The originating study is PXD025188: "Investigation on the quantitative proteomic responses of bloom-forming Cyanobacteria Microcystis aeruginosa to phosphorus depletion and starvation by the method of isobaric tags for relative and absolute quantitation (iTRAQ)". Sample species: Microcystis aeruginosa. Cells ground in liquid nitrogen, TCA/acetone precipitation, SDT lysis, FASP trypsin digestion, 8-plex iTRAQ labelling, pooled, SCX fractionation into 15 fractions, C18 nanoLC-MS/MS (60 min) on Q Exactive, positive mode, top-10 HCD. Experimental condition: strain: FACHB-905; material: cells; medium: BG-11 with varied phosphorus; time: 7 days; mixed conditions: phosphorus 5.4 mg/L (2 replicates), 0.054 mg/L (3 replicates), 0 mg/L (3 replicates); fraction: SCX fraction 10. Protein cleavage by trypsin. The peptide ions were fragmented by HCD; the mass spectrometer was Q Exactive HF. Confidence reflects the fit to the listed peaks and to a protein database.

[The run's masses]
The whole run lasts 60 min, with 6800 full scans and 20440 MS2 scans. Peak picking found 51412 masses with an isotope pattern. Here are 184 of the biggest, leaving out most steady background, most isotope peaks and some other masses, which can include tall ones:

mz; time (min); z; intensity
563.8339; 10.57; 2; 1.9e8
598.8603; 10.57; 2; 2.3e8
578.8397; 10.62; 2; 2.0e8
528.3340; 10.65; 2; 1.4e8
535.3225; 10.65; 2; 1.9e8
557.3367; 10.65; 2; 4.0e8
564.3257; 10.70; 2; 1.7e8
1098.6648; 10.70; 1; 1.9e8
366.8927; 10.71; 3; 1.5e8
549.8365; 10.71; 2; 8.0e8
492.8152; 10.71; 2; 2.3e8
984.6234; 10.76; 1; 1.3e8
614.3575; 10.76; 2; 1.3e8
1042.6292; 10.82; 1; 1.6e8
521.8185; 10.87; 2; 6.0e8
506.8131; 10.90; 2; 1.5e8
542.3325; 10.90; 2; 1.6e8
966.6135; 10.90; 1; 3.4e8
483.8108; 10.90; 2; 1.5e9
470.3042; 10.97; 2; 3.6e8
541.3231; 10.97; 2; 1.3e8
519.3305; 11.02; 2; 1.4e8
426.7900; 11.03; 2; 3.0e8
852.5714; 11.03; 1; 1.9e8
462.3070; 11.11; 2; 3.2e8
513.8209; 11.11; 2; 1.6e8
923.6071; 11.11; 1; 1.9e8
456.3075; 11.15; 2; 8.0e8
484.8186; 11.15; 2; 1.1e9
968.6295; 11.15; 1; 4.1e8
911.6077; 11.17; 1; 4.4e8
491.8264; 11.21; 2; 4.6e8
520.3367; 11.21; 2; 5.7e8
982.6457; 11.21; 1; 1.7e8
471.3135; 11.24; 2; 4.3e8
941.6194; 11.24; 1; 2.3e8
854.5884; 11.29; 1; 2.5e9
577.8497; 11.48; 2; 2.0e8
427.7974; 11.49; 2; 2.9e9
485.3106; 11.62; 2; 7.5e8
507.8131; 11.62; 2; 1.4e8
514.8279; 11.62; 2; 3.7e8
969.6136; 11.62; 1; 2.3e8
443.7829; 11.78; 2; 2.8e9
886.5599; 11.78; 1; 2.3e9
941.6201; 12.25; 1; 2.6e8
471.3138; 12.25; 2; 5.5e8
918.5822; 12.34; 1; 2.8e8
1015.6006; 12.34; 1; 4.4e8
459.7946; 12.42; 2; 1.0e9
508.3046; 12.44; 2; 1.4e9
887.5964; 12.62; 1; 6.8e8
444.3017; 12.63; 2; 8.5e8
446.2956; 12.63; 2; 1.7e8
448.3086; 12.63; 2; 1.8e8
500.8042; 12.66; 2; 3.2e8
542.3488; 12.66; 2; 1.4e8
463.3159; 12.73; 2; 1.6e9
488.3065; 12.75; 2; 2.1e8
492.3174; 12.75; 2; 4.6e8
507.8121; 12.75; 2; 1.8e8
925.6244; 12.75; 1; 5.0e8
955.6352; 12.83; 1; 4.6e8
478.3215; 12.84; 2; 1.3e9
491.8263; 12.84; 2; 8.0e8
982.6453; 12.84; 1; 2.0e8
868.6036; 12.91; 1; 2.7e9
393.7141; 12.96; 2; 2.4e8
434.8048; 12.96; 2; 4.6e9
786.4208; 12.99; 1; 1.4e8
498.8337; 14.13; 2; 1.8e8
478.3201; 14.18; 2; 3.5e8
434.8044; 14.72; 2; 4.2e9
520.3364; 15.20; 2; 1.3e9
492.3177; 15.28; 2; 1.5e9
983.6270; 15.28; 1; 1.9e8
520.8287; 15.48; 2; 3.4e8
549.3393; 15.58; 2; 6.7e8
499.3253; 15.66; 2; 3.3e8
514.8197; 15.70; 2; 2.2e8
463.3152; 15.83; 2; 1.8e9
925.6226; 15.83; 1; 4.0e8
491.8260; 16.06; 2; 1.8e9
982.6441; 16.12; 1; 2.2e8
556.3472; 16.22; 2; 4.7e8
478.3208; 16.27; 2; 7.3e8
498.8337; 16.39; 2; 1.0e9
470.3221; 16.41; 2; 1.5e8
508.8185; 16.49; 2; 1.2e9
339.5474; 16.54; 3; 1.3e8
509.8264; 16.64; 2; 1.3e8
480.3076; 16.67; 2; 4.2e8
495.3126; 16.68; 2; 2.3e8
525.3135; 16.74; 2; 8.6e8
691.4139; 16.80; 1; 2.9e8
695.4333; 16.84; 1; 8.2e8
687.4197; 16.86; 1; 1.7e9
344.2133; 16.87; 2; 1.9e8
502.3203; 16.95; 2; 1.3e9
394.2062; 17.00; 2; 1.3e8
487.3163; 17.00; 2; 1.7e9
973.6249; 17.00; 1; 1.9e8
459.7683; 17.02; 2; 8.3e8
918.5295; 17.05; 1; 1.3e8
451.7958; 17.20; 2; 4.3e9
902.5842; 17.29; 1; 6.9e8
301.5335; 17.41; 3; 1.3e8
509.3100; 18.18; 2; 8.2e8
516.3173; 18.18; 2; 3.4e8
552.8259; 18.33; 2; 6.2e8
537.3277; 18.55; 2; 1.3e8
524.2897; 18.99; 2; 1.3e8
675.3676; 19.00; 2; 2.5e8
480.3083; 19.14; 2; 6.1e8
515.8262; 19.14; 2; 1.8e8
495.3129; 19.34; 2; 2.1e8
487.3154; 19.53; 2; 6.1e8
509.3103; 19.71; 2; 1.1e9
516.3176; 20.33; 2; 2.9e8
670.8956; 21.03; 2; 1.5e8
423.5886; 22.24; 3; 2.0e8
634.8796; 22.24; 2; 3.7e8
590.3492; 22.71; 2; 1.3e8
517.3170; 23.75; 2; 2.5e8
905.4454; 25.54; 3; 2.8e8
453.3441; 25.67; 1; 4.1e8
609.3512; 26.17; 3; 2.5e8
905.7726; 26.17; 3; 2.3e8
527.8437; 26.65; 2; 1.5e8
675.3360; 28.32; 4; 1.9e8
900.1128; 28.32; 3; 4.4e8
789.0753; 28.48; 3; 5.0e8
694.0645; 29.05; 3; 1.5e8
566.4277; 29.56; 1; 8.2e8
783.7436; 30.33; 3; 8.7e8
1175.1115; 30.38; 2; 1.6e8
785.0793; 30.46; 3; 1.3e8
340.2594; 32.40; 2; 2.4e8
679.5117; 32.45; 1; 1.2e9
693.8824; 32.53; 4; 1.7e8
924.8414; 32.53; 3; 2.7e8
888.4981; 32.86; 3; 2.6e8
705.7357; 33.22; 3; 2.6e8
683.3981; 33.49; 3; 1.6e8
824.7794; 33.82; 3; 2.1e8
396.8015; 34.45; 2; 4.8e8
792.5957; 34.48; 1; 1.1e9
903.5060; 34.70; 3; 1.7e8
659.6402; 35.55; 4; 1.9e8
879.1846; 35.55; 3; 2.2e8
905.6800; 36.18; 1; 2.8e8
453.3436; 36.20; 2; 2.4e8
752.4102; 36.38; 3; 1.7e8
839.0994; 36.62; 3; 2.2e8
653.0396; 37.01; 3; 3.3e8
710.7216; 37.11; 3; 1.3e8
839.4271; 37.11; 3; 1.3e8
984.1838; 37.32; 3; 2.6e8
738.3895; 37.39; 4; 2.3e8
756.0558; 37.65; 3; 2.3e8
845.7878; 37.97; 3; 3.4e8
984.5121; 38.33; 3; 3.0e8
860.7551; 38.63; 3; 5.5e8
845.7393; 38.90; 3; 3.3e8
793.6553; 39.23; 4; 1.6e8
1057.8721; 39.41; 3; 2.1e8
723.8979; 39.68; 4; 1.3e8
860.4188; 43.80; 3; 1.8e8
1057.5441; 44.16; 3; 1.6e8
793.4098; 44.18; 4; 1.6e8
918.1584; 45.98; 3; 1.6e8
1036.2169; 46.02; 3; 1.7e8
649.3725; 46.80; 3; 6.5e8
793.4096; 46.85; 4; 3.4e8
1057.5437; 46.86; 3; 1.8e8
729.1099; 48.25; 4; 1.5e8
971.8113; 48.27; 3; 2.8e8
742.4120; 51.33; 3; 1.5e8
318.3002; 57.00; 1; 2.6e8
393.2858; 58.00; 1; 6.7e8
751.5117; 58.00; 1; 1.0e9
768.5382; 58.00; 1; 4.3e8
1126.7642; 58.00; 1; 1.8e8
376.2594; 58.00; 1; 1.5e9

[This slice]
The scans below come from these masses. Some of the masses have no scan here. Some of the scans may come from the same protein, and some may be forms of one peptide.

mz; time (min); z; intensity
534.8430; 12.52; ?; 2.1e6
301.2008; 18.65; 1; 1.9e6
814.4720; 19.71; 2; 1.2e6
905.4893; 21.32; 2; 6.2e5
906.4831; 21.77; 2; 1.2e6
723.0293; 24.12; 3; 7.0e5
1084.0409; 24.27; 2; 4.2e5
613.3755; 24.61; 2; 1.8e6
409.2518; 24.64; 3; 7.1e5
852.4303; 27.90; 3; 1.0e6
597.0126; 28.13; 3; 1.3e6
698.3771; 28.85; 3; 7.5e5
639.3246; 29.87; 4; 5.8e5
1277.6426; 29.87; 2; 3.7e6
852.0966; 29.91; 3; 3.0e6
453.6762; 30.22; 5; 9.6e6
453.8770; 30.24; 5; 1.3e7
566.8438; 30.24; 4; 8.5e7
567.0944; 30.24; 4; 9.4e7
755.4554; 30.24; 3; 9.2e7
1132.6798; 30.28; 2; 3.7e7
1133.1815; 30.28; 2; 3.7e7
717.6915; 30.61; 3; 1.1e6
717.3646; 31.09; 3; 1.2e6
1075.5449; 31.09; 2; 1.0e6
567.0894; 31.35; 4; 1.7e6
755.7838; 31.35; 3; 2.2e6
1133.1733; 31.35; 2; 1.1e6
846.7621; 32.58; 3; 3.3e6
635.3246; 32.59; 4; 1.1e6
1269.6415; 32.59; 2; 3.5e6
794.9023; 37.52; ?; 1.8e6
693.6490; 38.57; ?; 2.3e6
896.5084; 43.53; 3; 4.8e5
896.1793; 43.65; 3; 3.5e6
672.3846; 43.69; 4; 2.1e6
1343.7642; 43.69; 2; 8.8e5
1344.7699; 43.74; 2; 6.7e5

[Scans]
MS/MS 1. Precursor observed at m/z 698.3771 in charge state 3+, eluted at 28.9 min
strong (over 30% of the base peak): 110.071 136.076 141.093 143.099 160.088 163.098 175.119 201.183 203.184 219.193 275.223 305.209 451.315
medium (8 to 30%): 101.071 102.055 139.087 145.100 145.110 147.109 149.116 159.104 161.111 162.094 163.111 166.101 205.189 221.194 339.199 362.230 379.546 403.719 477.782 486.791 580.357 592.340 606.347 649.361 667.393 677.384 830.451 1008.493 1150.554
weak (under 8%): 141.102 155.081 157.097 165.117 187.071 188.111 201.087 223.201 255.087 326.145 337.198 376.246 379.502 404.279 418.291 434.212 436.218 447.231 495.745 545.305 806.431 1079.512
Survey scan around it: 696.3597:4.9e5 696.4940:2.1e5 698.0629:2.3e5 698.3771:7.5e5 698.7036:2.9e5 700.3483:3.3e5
Annotated peaks: y1 451.315 | y2 580.357 | y3 667.393 | y4 830.451 | b1 362.230 | b3 606.347 | b4 677.384 | b5 806.431 | b7 1008.493 | b8 1079.512 | b9 1150.554 | imm E 102.055 | imm Y 136.076 | intact tag 305.209
Interpretation: [iTRAQ8plex]-GPFAESDAAIYSEK[iTRAQ8plex], probability 90%
Protein: Oxygen-dependent coproporphyrinogen-III oxidase (hemF, B0JPI1)

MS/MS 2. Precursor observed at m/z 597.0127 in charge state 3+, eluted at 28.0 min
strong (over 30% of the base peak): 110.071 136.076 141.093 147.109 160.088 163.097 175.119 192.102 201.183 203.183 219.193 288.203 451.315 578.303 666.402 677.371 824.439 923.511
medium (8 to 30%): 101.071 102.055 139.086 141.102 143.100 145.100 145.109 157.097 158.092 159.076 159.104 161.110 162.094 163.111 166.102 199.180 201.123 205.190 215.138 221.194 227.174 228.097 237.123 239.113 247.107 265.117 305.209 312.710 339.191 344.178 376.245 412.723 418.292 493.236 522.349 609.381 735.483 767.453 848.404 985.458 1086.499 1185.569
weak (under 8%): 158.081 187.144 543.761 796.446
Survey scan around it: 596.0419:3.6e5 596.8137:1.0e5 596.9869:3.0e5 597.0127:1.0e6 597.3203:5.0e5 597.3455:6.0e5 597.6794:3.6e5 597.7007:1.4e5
Annotated peaks: y1 451.315 | y2 522.349 | y3 609.381 | y4 666.402 | y5 767.453 | b1 376.245 | b3 578.303 | b4 677.371 | b5 824.439 | b6 923.511 | a5 796.446 | intact tag 305.209
Interpretation: [iTRAQ8plex]-ASDVFVVTGSAK[iTRAQ8plex], probability 99%
Protein: SIMPL domain-containing protein (MAE_60140, B0JJY2)

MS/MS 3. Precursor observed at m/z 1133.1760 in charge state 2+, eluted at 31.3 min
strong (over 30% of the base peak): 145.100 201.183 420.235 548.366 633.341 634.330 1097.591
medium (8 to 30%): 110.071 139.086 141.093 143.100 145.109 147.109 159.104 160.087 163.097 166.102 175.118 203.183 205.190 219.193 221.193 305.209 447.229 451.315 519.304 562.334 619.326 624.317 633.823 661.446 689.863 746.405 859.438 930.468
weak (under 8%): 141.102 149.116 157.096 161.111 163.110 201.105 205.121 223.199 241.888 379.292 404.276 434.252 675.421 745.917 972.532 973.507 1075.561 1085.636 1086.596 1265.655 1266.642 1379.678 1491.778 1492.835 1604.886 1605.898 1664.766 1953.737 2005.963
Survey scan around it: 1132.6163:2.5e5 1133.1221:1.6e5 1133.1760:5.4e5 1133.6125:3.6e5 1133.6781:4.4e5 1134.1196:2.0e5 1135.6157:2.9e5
Annotated peaks: y1 451.315 | y2 548.366 | y3 661.446 | b1 420.235 | b2 519.304 | b3 633.341 | b5 859.438 | b6 930.468 | b9 1265.655 | b10^2+ 689.863 | b11 1491.778 | b11^2+ 746.405 | b12 1604.886 | b9-H2O^2+ 624.317 | int PTHIL 562.334 | imm H 110.071 | intact tag 305.209 | b12 M+1 1605.898
Interpretation: [iTRAQ8plex]-DVNPQ[Deamidated]APTHILIIPK[iTRAQ8plex], probability 85%; [iTRAQ8plex]-DVN[Deamidated]PQAPTHILIIPK[iTRAQ8plex], probability 10%
Localization is not certain.
Protein: Protein kinase C inhibitor (MAE_17430, B0JW85)

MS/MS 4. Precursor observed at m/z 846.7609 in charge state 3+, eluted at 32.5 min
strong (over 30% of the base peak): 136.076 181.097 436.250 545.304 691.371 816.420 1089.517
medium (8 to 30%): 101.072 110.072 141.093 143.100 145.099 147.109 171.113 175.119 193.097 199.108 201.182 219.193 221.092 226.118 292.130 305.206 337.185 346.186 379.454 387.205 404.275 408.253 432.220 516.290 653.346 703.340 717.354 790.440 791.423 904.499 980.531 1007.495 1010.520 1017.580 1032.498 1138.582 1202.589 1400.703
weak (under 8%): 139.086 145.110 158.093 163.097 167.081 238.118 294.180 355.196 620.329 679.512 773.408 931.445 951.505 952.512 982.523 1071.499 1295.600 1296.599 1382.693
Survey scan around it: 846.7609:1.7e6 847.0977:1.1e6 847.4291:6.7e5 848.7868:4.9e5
Annotated peaks: y1 175.119 | y3 432.220 | y4 545.304 | y6 717.354 | y7 816.420 | y8 931.445 | y9 1032.498 | y10 1089.517 | y11 1202.589 | y13 1400.703 | b1 436.250 | b3 620.329 | b4 691.371 | b5 790.440 | b7 1010.520 | b8 1138.582 | y1-NH3 158.093 | y10-H2O 1071.499 | y13-H2O 1382.693 | a1 408.253 | int AV 171.113 | int PT-H2O 181.097 | int GY-CO 193.097 | int PT 199.108 | int GY 221.092 | int QP 226.118 | int YQ 292.130 | int PSAV 355.196 | imm Q 101.072 | imm Y 136.076
Interpretation: [iTRAQ8plex]-MPSAVGYQPTLGTDVGDLQER, probability 99%
Protein: ATP synthase subunit beta (atpD, B0JFM7)

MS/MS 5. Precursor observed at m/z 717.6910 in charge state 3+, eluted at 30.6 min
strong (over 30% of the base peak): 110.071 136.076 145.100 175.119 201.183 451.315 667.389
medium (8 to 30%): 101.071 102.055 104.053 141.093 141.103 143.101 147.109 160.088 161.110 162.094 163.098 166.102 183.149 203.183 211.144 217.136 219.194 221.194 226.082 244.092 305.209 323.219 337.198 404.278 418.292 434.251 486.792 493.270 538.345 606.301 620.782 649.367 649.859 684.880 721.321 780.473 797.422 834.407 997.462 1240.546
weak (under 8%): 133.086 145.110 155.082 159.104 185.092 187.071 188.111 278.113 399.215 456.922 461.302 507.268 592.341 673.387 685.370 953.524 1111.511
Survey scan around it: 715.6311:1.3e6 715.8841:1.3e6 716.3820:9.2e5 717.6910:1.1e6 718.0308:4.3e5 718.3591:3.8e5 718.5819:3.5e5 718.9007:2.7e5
Annotated peaks: y1 451.315 | y2 538.345 | y3 667.389 | y4 780.473 | b1 434.251 | b3 606.301 | b4 721.321 | b5 834.407 | b6 997.462 | b7 1111.511 | b8 1240.546 | y3-H2O 649.367 | imm E 102.055 | imm M 104.053 | imm Y 136.076 | intact tag 305.209
Interpretation: [iTRAQ8plex]-EGN[Deamidated]DLYNEMIESK[iTRAQ8plex], probability 98%
Protein: ATP synthase subunit beta (atpD, B0JFM7)

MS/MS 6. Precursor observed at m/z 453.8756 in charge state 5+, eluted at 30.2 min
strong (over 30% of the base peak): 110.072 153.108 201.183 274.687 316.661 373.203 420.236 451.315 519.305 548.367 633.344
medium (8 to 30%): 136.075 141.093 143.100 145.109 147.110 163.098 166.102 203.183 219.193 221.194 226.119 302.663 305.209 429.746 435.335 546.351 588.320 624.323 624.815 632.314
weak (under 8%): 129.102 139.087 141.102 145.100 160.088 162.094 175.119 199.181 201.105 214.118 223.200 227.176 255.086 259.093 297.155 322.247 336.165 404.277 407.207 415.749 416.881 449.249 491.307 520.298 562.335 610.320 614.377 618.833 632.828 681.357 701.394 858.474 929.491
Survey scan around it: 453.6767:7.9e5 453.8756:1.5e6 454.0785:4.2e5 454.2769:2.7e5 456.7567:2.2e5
Annotated peaks: y1 451.315 | y2 548.367 | y2^2+ 274.687 | b1 420.236 | b2 519.305 | b3 633.344 | b6 929.491 | b9^2+ 632.828 | a2 491.307 | int IL-CO 199.181 | int VN 214.118 | int PQ 226.119 | int IL 227.176 | int PQA 297.155 | int PTH 336.165 | int PTHI 449.249 | int PTHIL 562.335 | int PQAPTH 632.314 | imm H 110.072 | intact tag 305.209
Interpretation: [iTRAQ8plex]-DVNPQAPTHILIIPK[iTRAQ8plex] selected as M+1, probability 99%
Protein: Protein kinase C inhibitor (MAE_17430, B0JW85)

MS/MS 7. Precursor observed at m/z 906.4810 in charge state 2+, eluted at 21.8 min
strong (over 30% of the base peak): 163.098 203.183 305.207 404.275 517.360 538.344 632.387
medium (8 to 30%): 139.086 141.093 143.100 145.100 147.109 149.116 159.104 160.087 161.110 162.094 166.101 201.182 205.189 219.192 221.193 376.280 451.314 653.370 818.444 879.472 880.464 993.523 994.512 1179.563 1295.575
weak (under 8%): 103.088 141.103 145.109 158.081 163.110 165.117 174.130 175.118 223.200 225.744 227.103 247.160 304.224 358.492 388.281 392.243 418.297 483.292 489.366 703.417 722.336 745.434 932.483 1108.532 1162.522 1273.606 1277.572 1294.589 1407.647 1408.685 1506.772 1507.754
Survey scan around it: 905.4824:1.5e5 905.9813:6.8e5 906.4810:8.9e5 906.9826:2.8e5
Annotated peaks: y1 451.314 | y2 538.344 | y3 653.370 | y5 879.472 | y7 1108.532 | y8 1179.563 | y9 1294.589 | b1 404.275 | b2 517.360 | b3 632.387 | b4 703.417 | b5 818.444 | b6 932.483 | b9 1273.606 | y8-NH3 1162.522 | y9-NH3 1277.572 | a1 376.280 | a2 489.366 | intact tag 305.207
Interpretation: [iTRAQ8plex]-VIN[Deamidated]ADNPEDSK[iTRAQ8plex] selected as M+1, probability 90%
Protein: ATP synthase subunit beta (atpD, B0JFM7)

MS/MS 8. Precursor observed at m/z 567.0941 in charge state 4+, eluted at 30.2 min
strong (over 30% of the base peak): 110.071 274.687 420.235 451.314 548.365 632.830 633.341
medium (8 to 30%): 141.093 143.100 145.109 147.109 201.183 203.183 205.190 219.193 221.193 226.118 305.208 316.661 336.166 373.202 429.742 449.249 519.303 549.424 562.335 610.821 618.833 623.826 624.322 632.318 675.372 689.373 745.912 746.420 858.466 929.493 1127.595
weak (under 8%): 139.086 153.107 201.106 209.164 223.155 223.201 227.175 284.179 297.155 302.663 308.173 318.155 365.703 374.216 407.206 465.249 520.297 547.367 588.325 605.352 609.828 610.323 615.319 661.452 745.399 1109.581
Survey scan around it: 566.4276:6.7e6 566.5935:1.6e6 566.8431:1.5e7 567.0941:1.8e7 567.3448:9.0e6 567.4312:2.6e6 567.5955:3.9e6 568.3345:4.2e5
Annotated peaks: y1 451.314 | y2 548.365 | y2^2+ 274.687 | y3 661.452 | b1 420.235 | b2 519.303 | b3 633.341 | b5 858.466 | b6 929.493 | b8 1127.595 | b9^2+ 632.830 | b10^2+ 689.373 | b11^2+ 745.912 | b8-H2O 1109.581 | b9-H2O^2+ 623.826 | b9-NH3^2+ 624.322 | a3 605.352 | p-H2O^4+ 562.335 | int PQ 226.118 | int IL 227.175 | int PQA 297.155 | int PTH-H2O 318.155 | int PTH 336.166 | int PTHI 449.249 | imm H 110.071 | intact tag 305.208 | b11^2+ M+1 746.420
Interpretation: [iTRAQ8plex]-DVNPQAPTHILIIPK[iTRAQ8plex] selected as M+1, probability 99%
Protein: Protein kinase C inhibitor (MAE_17430, B0JW85)

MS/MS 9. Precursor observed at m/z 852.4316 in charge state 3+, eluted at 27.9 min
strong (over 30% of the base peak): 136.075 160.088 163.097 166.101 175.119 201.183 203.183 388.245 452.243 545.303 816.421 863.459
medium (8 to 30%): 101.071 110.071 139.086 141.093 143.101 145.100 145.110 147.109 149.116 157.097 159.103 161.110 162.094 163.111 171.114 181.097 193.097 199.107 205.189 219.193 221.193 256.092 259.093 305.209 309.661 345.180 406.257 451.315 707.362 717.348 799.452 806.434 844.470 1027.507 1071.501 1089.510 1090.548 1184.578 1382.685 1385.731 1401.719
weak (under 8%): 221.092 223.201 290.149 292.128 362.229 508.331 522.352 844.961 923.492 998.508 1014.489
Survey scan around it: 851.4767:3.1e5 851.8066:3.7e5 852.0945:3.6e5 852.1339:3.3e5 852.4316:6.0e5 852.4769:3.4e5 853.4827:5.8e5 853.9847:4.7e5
Annotated peaks: y1 175.119 | y4 545.303 | y6 717.348 | y7 816.421 | y10 1089.510 | b1 452.243 | b4 707.362 | b5 806.434 | b6 863.459 | y9-H2O 1014.489 | y10-H2O 1071.501 | y11-H2O 1184.578 | y13-H2O 1382.685 | b6-CH4SO 799.452 | imm Q 101.071 | imm Y 136.075 | intact tag 305.209
Interpretation: [iTRAQ8plex]-M[Oxidation]PSAVGYQPTLGTDVGDLQER selected as M+1, probability 90%
Protein: ATP synthase subunit beta (atpD, B0JFM7)

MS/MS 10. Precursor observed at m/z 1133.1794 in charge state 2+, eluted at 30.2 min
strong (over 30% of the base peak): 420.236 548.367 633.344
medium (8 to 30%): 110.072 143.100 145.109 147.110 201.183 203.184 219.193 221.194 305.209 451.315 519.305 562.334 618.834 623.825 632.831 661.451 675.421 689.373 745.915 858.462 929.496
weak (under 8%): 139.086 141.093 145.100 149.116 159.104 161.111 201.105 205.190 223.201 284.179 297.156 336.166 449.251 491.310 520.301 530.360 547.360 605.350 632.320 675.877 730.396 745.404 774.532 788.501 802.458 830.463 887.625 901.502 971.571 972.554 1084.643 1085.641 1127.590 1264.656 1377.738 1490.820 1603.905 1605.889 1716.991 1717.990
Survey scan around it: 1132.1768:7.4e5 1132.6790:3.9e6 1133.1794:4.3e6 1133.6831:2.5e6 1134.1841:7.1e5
Annotated peaks: y1 451.315 | y2 548.367 | y3 661.451 | y4 774.532 | y5 887.625 | b1 420.236 | b2 519.305 | b3 633.344 | b4 730.396 | b5 858.462 | b6 929.496 | b8 1127.590 | b9 1264.656 | b9^2+ 632.831 | b10 1377.738 | b10^2+ 689.373 | b11 1490.820 | b11^2+ 745.915 | b12 1603.905 | b12^2+ 802.458 | b13 1716.991 | y2-H2O 530.360 | b9-H2O^2+ 623.825 | a2 491.310 | a3 605.350 | a5 830.463 | a6 901.502 | int PQA 297.156 | int PTH 336.166 | int PTHI 449.251 | int PTHIL 562.334 | int PTHILI 675.421 | imm H 110.072 | b13 M+1 1717.990
Interpretation: [iTRAQ8plex]-DVNPQAPTHILIIPK[iTRAQ8plex] selected as M+1, probability 99%
Protein: Protein kinase C inhibitor (MAE_17430, B0JW85)

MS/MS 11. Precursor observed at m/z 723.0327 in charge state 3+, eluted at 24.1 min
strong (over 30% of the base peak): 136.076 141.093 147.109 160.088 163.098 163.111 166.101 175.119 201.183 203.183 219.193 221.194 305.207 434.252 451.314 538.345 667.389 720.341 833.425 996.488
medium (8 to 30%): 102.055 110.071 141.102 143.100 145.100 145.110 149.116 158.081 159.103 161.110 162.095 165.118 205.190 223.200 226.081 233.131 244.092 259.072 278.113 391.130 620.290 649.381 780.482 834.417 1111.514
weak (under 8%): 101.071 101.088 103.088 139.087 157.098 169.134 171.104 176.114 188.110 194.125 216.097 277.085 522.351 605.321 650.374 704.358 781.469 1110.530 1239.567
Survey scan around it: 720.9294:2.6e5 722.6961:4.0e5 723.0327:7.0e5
Annotated peaks: y1 451.314 | y2 538.345 | y3 667.389 | b1 434.252 | b3 605.321 | b4 720.341 | b5 833.425 | b6 996.488 | b7 1110.530 | b8 1239.567 | y3-H2O 649.381 | imm E 102.055 | imm Y 136.076
Interpretation: [iTRAQ8plex]-EGNDLYNEM[Oxidation]IESK[iTRAQ8plex] selected as M+1, probability 99%
Protein: ATP synthase subunit beta (atpD, B0JFM7)

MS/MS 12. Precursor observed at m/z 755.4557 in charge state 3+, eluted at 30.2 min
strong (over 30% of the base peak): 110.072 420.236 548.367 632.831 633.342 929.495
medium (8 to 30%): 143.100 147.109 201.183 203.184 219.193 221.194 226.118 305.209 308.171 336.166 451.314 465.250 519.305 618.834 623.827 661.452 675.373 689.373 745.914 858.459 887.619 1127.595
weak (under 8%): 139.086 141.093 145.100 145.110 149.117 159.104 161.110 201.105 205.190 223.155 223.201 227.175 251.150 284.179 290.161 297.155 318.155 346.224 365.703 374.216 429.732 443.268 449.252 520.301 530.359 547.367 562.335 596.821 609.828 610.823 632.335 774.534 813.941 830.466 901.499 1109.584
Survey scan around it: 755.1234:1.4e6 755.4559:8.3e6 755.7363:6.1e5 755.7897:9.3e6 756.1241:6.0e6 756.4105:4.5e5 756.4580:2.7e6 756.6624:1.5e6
Relative to scan 3, the neutral mass is about 0.99 Da lighter. Recurring here: scan 3's b1, b2, b3, y1, y2 and y3. Moved by the same mass, divided by the ion's charge: that scan's b5 to 858.459, b6 to 929.495, b10^2+ to 689.373, b11^2+ to 745.914.
Annotated peaks: y1 451.314 | y2 548.367 | y3 661.452 | y4 774.534 | y5 887.619 | b1 420.236 | b2 519.305 | b3 633.342 | b5 858.459 | b6 929.495 | b8 1127.595 | b9^2+ 632.831 | b10^2+ 689.373 | b11^2+ 745.914 | y2-H2O 530.359 | b8-H2O 1109.584 | b9-H2O^2+ 623.827 | a5 830.466 | a6 901.499 | int HI-CO 223.155 | int PQ 226.118 | int IL 227.175 | int HI 251.150 | int PQA 297.155 | int PTH-H2O 318.155 | int PTH 336.166 | int PTHI 449.252 | int PTHIL 562.335 | imm H 110.072 | intact tag 305.209
Interpretation: [iTRAQ8plex]-DVNPQAPTHILIIPK[iTRAQ8plex], probability 99%
Protein: Protein kinase C inhibitor (MAE_17430, B0JW85)

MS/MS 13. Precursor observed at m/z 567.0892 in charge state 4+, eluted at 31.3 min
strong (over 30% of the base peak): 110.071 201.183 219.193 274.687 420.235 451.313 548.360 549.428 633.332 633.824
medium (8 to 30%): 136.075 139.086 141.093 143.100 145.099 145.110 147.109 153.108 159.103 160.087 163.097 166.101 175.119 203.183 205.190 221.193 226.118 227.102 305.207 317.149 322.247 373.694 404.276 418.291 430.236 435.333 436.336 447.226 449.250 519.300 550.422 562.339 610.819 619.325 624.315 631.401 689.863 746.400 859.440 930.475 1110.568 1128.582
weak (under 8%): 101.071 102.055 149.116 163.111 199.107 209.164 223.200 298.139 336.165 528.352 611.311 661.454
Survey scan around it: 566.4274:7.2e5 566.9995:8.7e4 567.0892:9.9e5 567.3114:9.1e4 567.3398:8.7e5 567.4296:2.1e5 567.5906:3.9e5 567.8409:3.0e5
Same neutral mass as scan 3, at another charge and at about the same time. A modification may sit on another residue here, which would move the fragments between the two sites. Recurring here: that scan's b2, b5, b6, b10^2+, b11^2+, y1, y2 and y3.
Annotated peaks: y1 451.313 | y2 548.360 | y2^2+ 274.687 | y3 661.454 | b1 420.235 | b2 519.300 | b5 859.440 | b6 930.475 | b8 1128.582 | b10^2+ 689.863 | b11^2+ 746.400 | b8-H2O 1110.568 | b9-H2O^2+ 624.315 | int PT 199.107 | int PQ 226.118 | int PTH 336.165 | int PTHI 449.250 | imm Q 101.071 | imm H 110.071 | intact tag 305.207
Interpretation: [iTRAQ8plex]-DVN[Deamidated]PQAPTHILIIPK[iTRAQ8plex], probability 55%; [iTRAQ8plex]-DVNPQ[Deamidated]APTHILIIPK[iTRAQ8plex], probability 40%
Localization is not certain.
Protein: Protein kinase C inhibitor (MAE_17430, B0JW85)

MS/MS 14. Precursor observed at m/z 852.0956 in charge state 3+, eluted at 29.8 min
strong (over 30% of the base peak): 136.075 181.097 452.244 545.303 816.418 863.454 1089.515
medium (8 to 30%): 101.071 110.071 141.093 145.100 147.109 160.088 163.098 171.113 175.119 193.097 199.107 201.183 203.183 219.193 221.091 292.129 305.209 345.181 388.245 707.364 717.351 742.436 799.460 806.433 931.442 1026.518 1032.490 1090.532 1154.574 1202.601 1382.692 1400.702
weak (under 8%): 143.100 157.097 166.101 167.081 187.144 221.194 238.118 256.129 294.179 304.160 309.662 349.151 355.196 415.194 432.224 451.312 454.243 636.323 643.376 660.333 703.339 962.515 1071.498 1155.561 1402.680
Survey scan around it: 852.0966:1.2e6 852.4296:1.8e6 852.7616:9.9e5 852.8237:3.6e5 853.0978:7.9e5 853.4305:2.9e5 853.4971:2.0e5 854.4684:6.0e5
Relative to scan 4, the neutral mass is about 16.00 Da heavier. Recurring here: scan 4's y4, y6, y7, y8, y9, y10, y11 and y13. Shifted by that mass: scan 4's b1 to 452.244, b3 to 636.323, b4 to 707.364, b5 to 806.433, b7 to 1026.518.
Annotated peaks: y1 175.119 | y2 304.160 | y3 432.224 | y4 545.303 | y5 660.333 | y6 717.351 | y7 816.418 | y8 931.442 | y9 1032.490 | y10 1089.515 | y11 1202.601 | y13 1400.702 | b1 452.244 | b3 636.323 | b4 707.364 | b5 806.433 | b6 863.454 | b7 1026.518 | b8 1154.574 | y3-NH3 415.194 | y10-H2O 1071.498 | y13-H2O 1382.692 | b5-CH4SO 742.436 | b6-CH4SO 799.460 | b7-CH4SO 962.515 | int VG 157.097 | int AV 171.113 | int PT-H2O 181.097 | int GY-CO 193.097 | int PT 199.107 | int GY 221.091 | int PSA-H2O 238.118 | int PSA 256.129 | int YQ 292.129 | int GYQ 349.151 | int PSAV 355.196 | imm Q 101.071 | imm Y 136.075 | intact tag 305.209
Interpretation: [iTRAQ8plex]-M[Oxidation]PSAVGYQPTLGTDVGDLQER, probability 99%
Protein: ATP synthase subunit beta (atpD, B0JFM7)

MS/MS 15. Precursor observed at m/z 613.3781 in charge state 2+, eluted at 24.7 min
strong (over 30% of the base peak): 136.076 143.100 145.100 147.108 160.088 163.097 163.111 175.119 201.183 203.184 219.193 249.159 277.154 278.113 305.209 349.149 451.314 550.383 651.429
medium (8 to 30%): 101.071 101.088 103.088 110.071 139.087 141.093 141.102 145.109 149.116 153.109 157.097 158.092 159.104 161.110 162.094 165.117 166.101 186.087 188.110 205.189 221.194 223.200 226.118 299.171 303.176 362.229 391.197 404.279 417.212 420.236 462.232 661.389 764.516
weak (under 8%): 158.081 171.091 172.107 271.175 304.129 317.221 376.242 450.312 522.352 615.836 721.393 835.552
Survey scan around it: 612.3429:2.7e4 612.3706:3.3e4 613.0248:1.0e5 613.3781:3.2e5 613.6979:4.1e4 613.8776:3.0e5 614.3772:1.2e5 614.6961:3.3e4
Annotated peaks: y1 451.314 | y2 550.383 | y3 651.429 | y4 764.516 | y5 835.552 | b2 277.154 | b3 391.197 | b4 462.232 | a2 249.159 | int NAL 299.171 | int YNA 349.149 | imm Y 136.076 | intact tag 305.209
Interpretation: IYNALTVK[iTRAQ8plex], probability 99%
Protein: ATP synthase subunit beta (atpD, B0JFM7)

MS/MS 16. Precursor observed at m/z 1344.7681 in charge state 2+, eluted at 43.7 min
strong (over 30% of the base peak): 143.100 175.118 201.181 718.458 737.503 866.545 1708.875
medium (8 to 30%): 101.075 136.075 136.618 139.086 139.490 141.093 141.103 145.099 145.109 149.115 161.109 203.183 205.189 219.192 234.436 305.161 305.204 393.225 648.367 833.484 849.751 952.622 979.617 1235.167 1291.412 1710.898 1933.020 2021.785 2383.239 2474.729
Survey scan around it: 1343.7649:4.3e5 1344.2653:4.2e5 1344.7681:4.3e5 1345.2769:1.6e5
Annotated peaks: y1 175.118 | y3 393.225 | y6 718.458 | y7 833.484 | b1 737.503 | b2 866.545 | b3 979.617 | y2-NH3 305.161 | y17-NH3 1933.020 | imm Y 136.075
Interpretation: [iTRAQ8plex]-K[iTRAQ8plex]EIPASIVYEDDLVLAFR selected as M+2, probability 90%
Protein: Protein kinase C inhibitor (MAE_17430, B0JW85)

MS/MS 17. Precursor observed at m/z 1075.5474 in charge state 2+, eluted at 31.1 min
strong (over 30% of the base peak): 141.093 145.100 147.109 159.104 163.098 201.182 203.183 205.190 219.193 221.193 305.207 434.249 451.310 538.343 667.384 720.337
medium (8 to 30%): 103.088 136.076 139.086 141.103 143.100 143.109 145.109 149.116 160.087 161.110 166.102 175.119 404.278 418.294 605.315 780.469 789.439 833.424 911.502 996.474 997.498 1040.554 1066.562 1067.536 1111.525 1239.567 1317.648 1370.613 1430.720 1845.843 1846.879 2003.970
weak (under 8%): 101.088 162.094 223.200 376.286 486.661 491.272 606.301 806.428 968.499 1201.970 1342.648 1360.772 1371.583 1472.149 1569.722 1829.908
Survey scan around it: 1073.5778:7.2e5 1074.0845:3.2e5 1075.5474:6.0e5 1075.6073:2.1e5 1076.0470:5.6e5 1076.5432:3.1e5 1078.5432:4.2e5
Compared with scan 5, the neutral mass is about 0.97 Da lighter. The peaks in common include that scan's b1, y1, y2, y3 and y4. Moved by the same mass: that scan's b3 to 605.315, b4 to 720.337, b5 to 833.424, b6 to 996.474, b8 to 1239.567.
Annotated peaks: y1 451.310 | y2 538.343 | y3 667.384 | y4 780.469 | y5 911.502 | y6 1040.554 | y8 1317.648 | y9 1430.720 | b1 434.249 | b2 491.272 | b3 605.315 | b4 720.337 | b5 833.424 | b6 996.474 | b8 1239.567 | b9 1370.613 | imm Y 136.076 | intact tag 305.207
Interpretation: [iTRAQ8plex]-EGNDLYNEMIESK[iTRAQ8plex], probability 99%
Protein: ATP synthase subunit beta (atpD, B0JFM7)

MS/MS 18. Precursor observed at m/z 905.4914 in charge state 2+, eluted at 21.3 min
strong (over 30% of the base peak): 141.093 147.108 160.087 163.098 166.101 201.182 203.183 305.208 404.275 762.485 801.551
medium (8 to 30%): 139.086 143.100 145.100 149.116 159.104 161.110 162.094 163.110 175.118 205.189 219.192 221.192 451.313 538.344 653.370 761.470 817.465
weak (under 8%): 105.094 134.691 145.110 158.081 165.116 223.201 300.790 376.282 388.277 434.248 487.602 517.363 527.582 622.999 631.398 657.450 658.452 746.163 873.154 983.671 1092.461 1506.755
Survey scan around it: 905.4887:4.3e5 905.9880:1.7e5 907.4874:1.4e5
Annotated peaks: y1 451.313 | y2 538.344 | y3 653.370 | b1 404.275 | b2 517.363 | b3 631.398 | b5 817.465 | a1 376.282 | intact tag 305.208
Interpretation: [iTRAQ8plex]-VINADNPEDSK[iTRAQ8plex], probability 99%
Protein: ATP synthase subunit beta (atpD, B0JFM7)

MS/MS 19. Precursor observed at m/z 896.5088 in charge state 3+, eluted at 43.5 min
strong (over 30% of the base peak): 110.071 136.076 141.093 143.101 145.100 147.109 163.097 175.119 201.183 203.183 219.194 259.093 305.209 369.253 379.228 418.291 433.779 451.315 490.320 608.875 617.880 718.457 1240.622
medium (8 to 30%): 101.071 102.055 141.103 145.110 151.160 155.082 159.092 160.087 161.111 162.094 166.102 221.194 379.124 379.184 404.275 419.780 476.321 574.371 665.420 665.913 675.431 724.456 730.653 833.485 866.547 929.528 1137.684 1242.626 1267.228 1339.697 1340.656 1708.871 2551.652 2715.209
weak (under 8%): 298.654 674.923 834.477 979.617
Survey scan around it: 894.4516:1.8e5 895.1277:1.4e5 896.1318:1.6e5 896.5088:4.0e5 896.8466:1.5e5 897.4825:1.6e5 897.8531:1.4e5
Annotated peaks: y1 175.119 | y6 718.457 | y7 833.485 | y10 1240.622 | y11 1339.697 | b2 866.547 | b2^2+ 433.779 | b3^2+ 490.320 | b5^2+ 574.371 | b6^2+ 617.880 | b6-H2O^2+ 608.875 | b7-H2O^2+ 665.420 | b7-NH3^2+ 665.913 | imm E 102.055 | imm Y 136.076 | intact tag 305.209
Interpretation: [iTRAQ8plex]-K[iTRAQ8plex]EIPASIVYEDDLVLAFR selected as M+1, probability 99%
Protein: Protein kinase C inhibitor (MAE_17430, B0JW85)

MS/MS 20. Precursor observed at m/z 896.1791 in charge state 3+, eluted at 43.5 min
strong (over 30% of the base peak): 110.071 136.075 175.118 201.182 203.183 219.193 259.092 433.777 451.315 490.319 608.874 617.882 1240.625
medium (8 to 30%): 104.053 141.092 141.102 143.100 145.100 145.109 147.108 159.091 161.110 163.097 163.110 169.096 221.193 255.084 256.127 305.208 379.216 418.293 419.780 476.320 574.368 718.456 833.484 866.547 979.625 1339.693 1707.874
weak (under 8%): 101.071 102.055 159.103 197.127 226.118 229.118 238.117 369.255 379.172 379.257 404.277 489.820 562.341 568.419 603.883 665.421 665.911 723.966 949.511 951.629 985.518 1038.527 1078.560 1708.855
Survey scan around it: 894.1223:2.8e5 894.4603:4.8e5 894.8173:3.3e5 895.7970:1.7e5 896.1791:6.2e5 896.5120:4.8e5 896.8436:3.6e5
Annotated peaks: y1 175.118 | y6 718.456 | y7 833.484 | y10 1240.625 | y11 1339.693 | y15 1707.874 | b1^2+ 369.255 | b2 866.547 | b2^2+ 433.777 | b3 979.625 | b3^2+ 490.319 | b5^2+ 574.368 | b6^2+ 617.882 | b8^2+ 723.966 | b6-H2O^2+ 608.874 | b7-H2O^2+ 665.421 | b7-NH3^2+ 665.911 | a3 951.629 | int PAS-H2O 238.117 | int PAS 256.127 | imm E 102.055 | imm Y 136.075
Interpretation: [iTRAQ8plex]-K[iTRAQ8plex]EIPASIVYEDDLVLAFR, probability 99%
Protein: Protein kinase C inhibitor (MAE_17430, B0JW85)

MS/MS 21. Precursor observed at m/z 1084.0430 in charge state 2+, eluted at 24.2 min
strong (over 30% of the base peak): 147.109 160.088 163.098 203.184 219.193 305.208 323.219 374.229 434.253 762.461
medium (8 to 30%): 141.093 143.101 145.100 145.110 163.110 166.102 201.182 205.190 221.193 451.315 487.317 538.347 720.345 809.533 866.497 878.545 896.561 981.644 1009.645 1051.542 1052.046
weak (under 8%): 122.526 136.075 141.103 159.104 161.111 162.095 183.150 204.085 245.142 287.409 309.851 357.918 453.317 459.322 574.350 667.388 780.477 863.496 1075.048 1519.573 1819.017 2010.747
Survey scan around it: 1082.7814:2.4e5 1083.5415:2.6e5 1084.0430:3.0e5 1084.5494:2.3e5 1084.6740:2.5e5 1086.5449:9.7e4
Annotated peaks: y1 451.315 | y2 538.347 | y3 667.388 | y4 780.477 | b1 434.253 | b4 720.345 | y4-H2O 762.461 | p-CH4SO^2+ 1051.542 | imm Y 136.075 | p-CH4SO^2+ M+1 1052.046
Interpretation: [iTRAQ8plex]-EGNDLYNEM[Oxidation]IESK[iTRAQ8plex] selected as M+1, probability 95%
Protein: ATP synthase subunit beta (atpD, B0JFM7)

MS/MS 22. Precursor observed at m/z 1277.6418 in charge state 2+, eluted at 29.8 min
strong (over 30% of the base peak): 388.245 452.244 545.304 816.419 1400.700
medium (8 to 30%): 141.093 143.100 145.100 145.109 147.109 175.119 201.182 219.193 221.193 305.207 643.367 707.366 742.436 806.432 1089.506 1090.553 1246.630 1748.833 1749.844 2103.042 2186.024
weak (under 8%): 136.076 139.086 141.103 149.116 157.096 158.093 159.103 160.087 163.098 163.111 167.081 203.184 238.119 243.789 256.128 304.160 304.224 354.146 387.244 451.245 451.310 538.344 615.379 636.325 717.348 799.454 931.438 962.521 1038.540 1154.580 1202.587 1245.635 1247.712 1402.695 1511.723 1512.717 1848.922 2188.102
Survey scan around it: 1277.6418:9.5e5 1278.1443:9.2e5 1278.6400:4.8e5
The same neutral mass as scan 14, at another charge and at about the same time. Recurring here: scan 14's y2, y4, y6, y7, y8, y10, y11 and y13.
Annotated peaks: y1 175.119 | y2 304.160 | y4 545.304 | y6 717.348 | y7 816.419 | y8 931.438 | y10 1089.506 | y11 1202.587 | y13 1400.700 | y16 1748.833 | y20 2103.042 | b1 452.244 | b3 636.325 | b4 707.366 | b5 806.432 | b8 1154.580 | y1-NH3 158.093 | y14-NH3 1511.723 | b4-CH4SO 643.367 | b5-CH4SO 742.436 | b6-CH4SO 799.454 | b7-CH4SO 962.521 | p-CH4SO^2+ 1245.635 | int VG 157.096 | int PSA-H2O 238.119 | int PSA 256.128 | imm Y 136.076 | y14-NH3 M+1 1512.717 | y16 M+1 1749.844
Interpretation: [iTRAQ8plex]-M[Oxidation]PSAVGYQPTLGTDVGDLQER, probability 99%
Protein: ATP synthase subunit beta (atpD, B0JFM7)

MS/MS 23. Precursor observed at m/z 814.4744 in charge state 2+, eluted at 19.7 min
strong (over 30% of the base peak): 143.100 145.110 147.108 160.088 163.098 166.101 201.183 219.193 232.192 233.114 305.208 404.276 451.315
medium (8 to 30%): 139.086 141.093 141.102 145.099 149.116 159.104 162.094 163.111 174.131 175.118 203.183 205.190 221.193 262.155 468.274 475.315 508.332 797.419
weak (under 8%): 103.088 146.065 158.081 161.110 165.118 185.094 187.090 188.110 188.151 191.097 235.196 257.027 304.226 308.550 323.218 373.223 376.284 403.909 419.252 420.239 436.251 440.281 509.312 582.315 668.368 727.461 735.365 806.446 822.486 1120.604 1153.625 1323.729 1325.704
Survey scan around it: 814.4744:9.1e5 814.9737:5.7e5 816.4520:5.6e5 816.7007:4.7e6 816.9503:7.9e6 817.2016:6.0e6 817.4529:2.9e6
Annotated peaks: y1 451.315 | y2 508.332 | y5 822.486 | y8 1153.625 | b1 404.276 | b2 475.315 | b5 806.446 | b8 1120.604 | a1 376.284 | intact tag 305.208
Interpretation: [iTRAQ8plex]-VATTETNVGK[iTRAQ8plex], probability 90%
Protein: ATP synthase subunit beta (atpD, B0JFM7)

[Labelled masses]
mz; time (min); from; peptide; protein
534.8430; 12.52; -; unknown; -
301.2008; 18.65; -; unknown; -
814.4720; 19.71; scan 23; [iTRAQ8plex]-VATTETNVGK[iTRAQ8plex]; atpD
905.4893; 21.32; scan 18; [iTRAQ8plex]-VINADNPEDSK[iTRAQ8plex]; atpD
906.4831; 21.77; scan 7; [iTRAQ8plex]-VIN[Deamidated]ADNPEDSK[iTRAQ8plex] selected as M+1; atpD
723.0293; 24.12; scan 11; [iTRAQ8plex]-EGNDLYNEM[Oxidation]IESK[iTRAQ8plex] selected as M+1; atpD
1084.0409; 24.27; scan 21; [iTRAQ8plex]-EGNDLYNEM[Oxidation]IESK[iTRAQ8plex] selected as M+1; atpD
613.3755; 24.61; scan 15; IYNALTVK[iTRAQ8plex]; atpD
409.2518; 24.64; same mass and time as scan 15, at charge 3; IYNALTVK[iTRAQ8plex]; atpD
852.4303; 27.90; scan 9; [iTRAQ8plex]-M[Oxidation]PSAVGYQPTLGTDVGDLQER selected as M+1; atpD
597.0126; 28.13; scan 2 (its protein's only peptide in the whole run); [iTRAQ8plex]-ASDVFVVTGSAK[iTRAQ8plex]; SIMPL domain-containing protein (B0JJY2) (rests on one peptide)
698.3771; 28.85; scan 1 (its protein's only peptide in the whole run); [iTRAQ8plex]-GPFAESDAAIYSEK[iTRAQ8plex]; hemF (rests on one peptide)
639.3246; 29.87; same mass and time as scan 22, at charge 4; [iTRAQ8plex]-M[Oxidation]PSAVGYQPTLGTDVGDLQER; atpD
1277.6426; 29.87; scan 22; [iTRAQ8plex]-M[Oxidation]PSAVGYQPTLGTDVGDLQER; atpD
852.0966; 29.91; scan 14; [iTRAQ8plex]-M[Oxidation]PSAVGYQPTLGTDVGDLQER; atpD
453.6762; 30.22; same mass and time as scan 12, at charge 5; [iTRAQ8plex]-DVNPQAPTHILIIPK[iTRAQ8plex]; Protein kinase C inhibitor (B0JW85)
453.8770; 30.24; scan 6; [iTRAQ8plex]-DVNPQAPTHILIIPK[iTRAQ8plex] selected as M+1; Protein kinase C inhibitor (B0JW85)
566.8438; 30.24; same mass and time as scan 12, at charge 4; [iTRAQ8plex]-DVNPQAPTHILIIPK[iTRAQ8plex]; Protein kinase C inhibitor (B0JW85)
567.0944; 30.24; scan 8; [iTRAQ8plex]-DVNPQAPTHILIIPK[iTRAQ8plex] selected as M+1; Protein kinase C inhibitor (B0JW85)
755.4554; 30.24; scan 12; [iTRAQ8plex]-DVNPQAPTHILIIPK[iTRAQ8plex]; Protein kinase C inhibitor (B0JW85)
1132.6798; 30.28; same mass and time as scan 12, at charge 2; [iTRAQ8plex]-DVNPQAPTHILIIPK[iTRAQ8plex]; Protein kinase C inhibitor (B0JW85)
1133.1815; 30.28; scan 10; [iTRAQ8plex]-DVNPQAPTHILIIPK[iTRAQ8plex] selected as M+1; Protein kinase C inhibitor (B0JW85)
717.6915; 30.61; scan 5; [iTRAQ8plex]-EGN[Deamidated]DLYNEMIESK[iTRAQ8plex]; atpD
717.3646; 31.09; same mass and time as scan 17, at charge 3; [iTRAQ8plex]-EGNDLYNEMIESK[iTRAQ8plex]; atpD
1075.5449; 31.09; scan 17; [iTRAQ8plex]-EGNDLYNEMIESK[iTRAQ8plex]; atpD
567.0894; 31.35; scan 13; [iTRAQ8plex]-DVN[Deamidated]PQAPTHILIIPK[iTRAQ8plex] (site uncertain); Protein kinase C inhibitor (B0JW85)
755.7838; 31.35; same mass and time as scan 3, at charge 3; [iTRAQ8plex]-DVNPQ[Deamidated]APTHILIIPK[iTRAQ8plex] (site uncertain); Protein kinase C inhibitor (B0JW85)
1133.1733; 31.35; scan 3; [iTRAQ8plex]-DVNPQ[Deamidated]APTHILIIPK[iTRAQ8plex] (site uncertain); Protein kinase C inhibitor (B0JW85)
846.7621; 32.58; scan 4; [iTRAQ8plex]-MPSAVGYQPTLGTDVGDLQER; atpD
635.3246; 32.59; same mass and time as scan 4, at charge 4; [iTRAQ8plex]-MPSAVGYQPTLGTDVGDLQER; atpD
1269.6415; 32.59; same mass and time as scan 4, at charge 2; [iTRAQ8plex]-MPSAVGYQPTLGTDVGDLQER; atpD
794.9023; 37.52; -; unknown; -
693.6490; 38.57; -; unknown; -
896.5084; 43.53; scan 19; [iTRAQ8plex]-K[iTRAQ8plex]EIPASIVYEDDLVLAFR selected as M+1; Protein kinase C inhibitor (B0JW85)
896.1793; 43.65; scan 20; [iTRAQ8plex]-K[iTRAQ8plex]EIPASIVYEDDLVLAFR; Protein kinase C inhibitor (B0JW85)
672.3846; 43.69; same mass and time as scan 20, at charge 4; [iTRAQ8plex]-K[iTRAQ8plex]EIPASIVYEDDLVLAFR; Protein kinase C inhibitor (B0JW85)
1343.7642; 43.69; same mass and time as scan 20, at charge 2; [iTRAQ8plex]-K[iTRAQ8plex]EIPASIVYEDDLVLAFR; Protein kinase C inhibitor (B0JW85)
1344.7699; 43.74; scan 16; [iTRAQ8plex]-K[iTRAQ8plex]EIPASIVYEDDLVLAFR selected as M+2; Protein kinase C inhibitor (B0JW85)

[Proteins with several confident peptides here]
- Scans 3, 6, 8, 10, 12, 13, 16, 19 and 20: 2 peptides of Protein kinase C inhibitor (MAE_17430, B0JW85). These scans cover residues 12-44 of its 113 residues.
- Scans 4, 5, 7, 9, 11, 14, 15, 17, 18, 21, 22 and 23: 5 peptides of ATP synthase subunit beta (atpD, B0JFM7). These scans cover residues 2-11, 32-39, 197-220 and 281-301 of its 482 residues.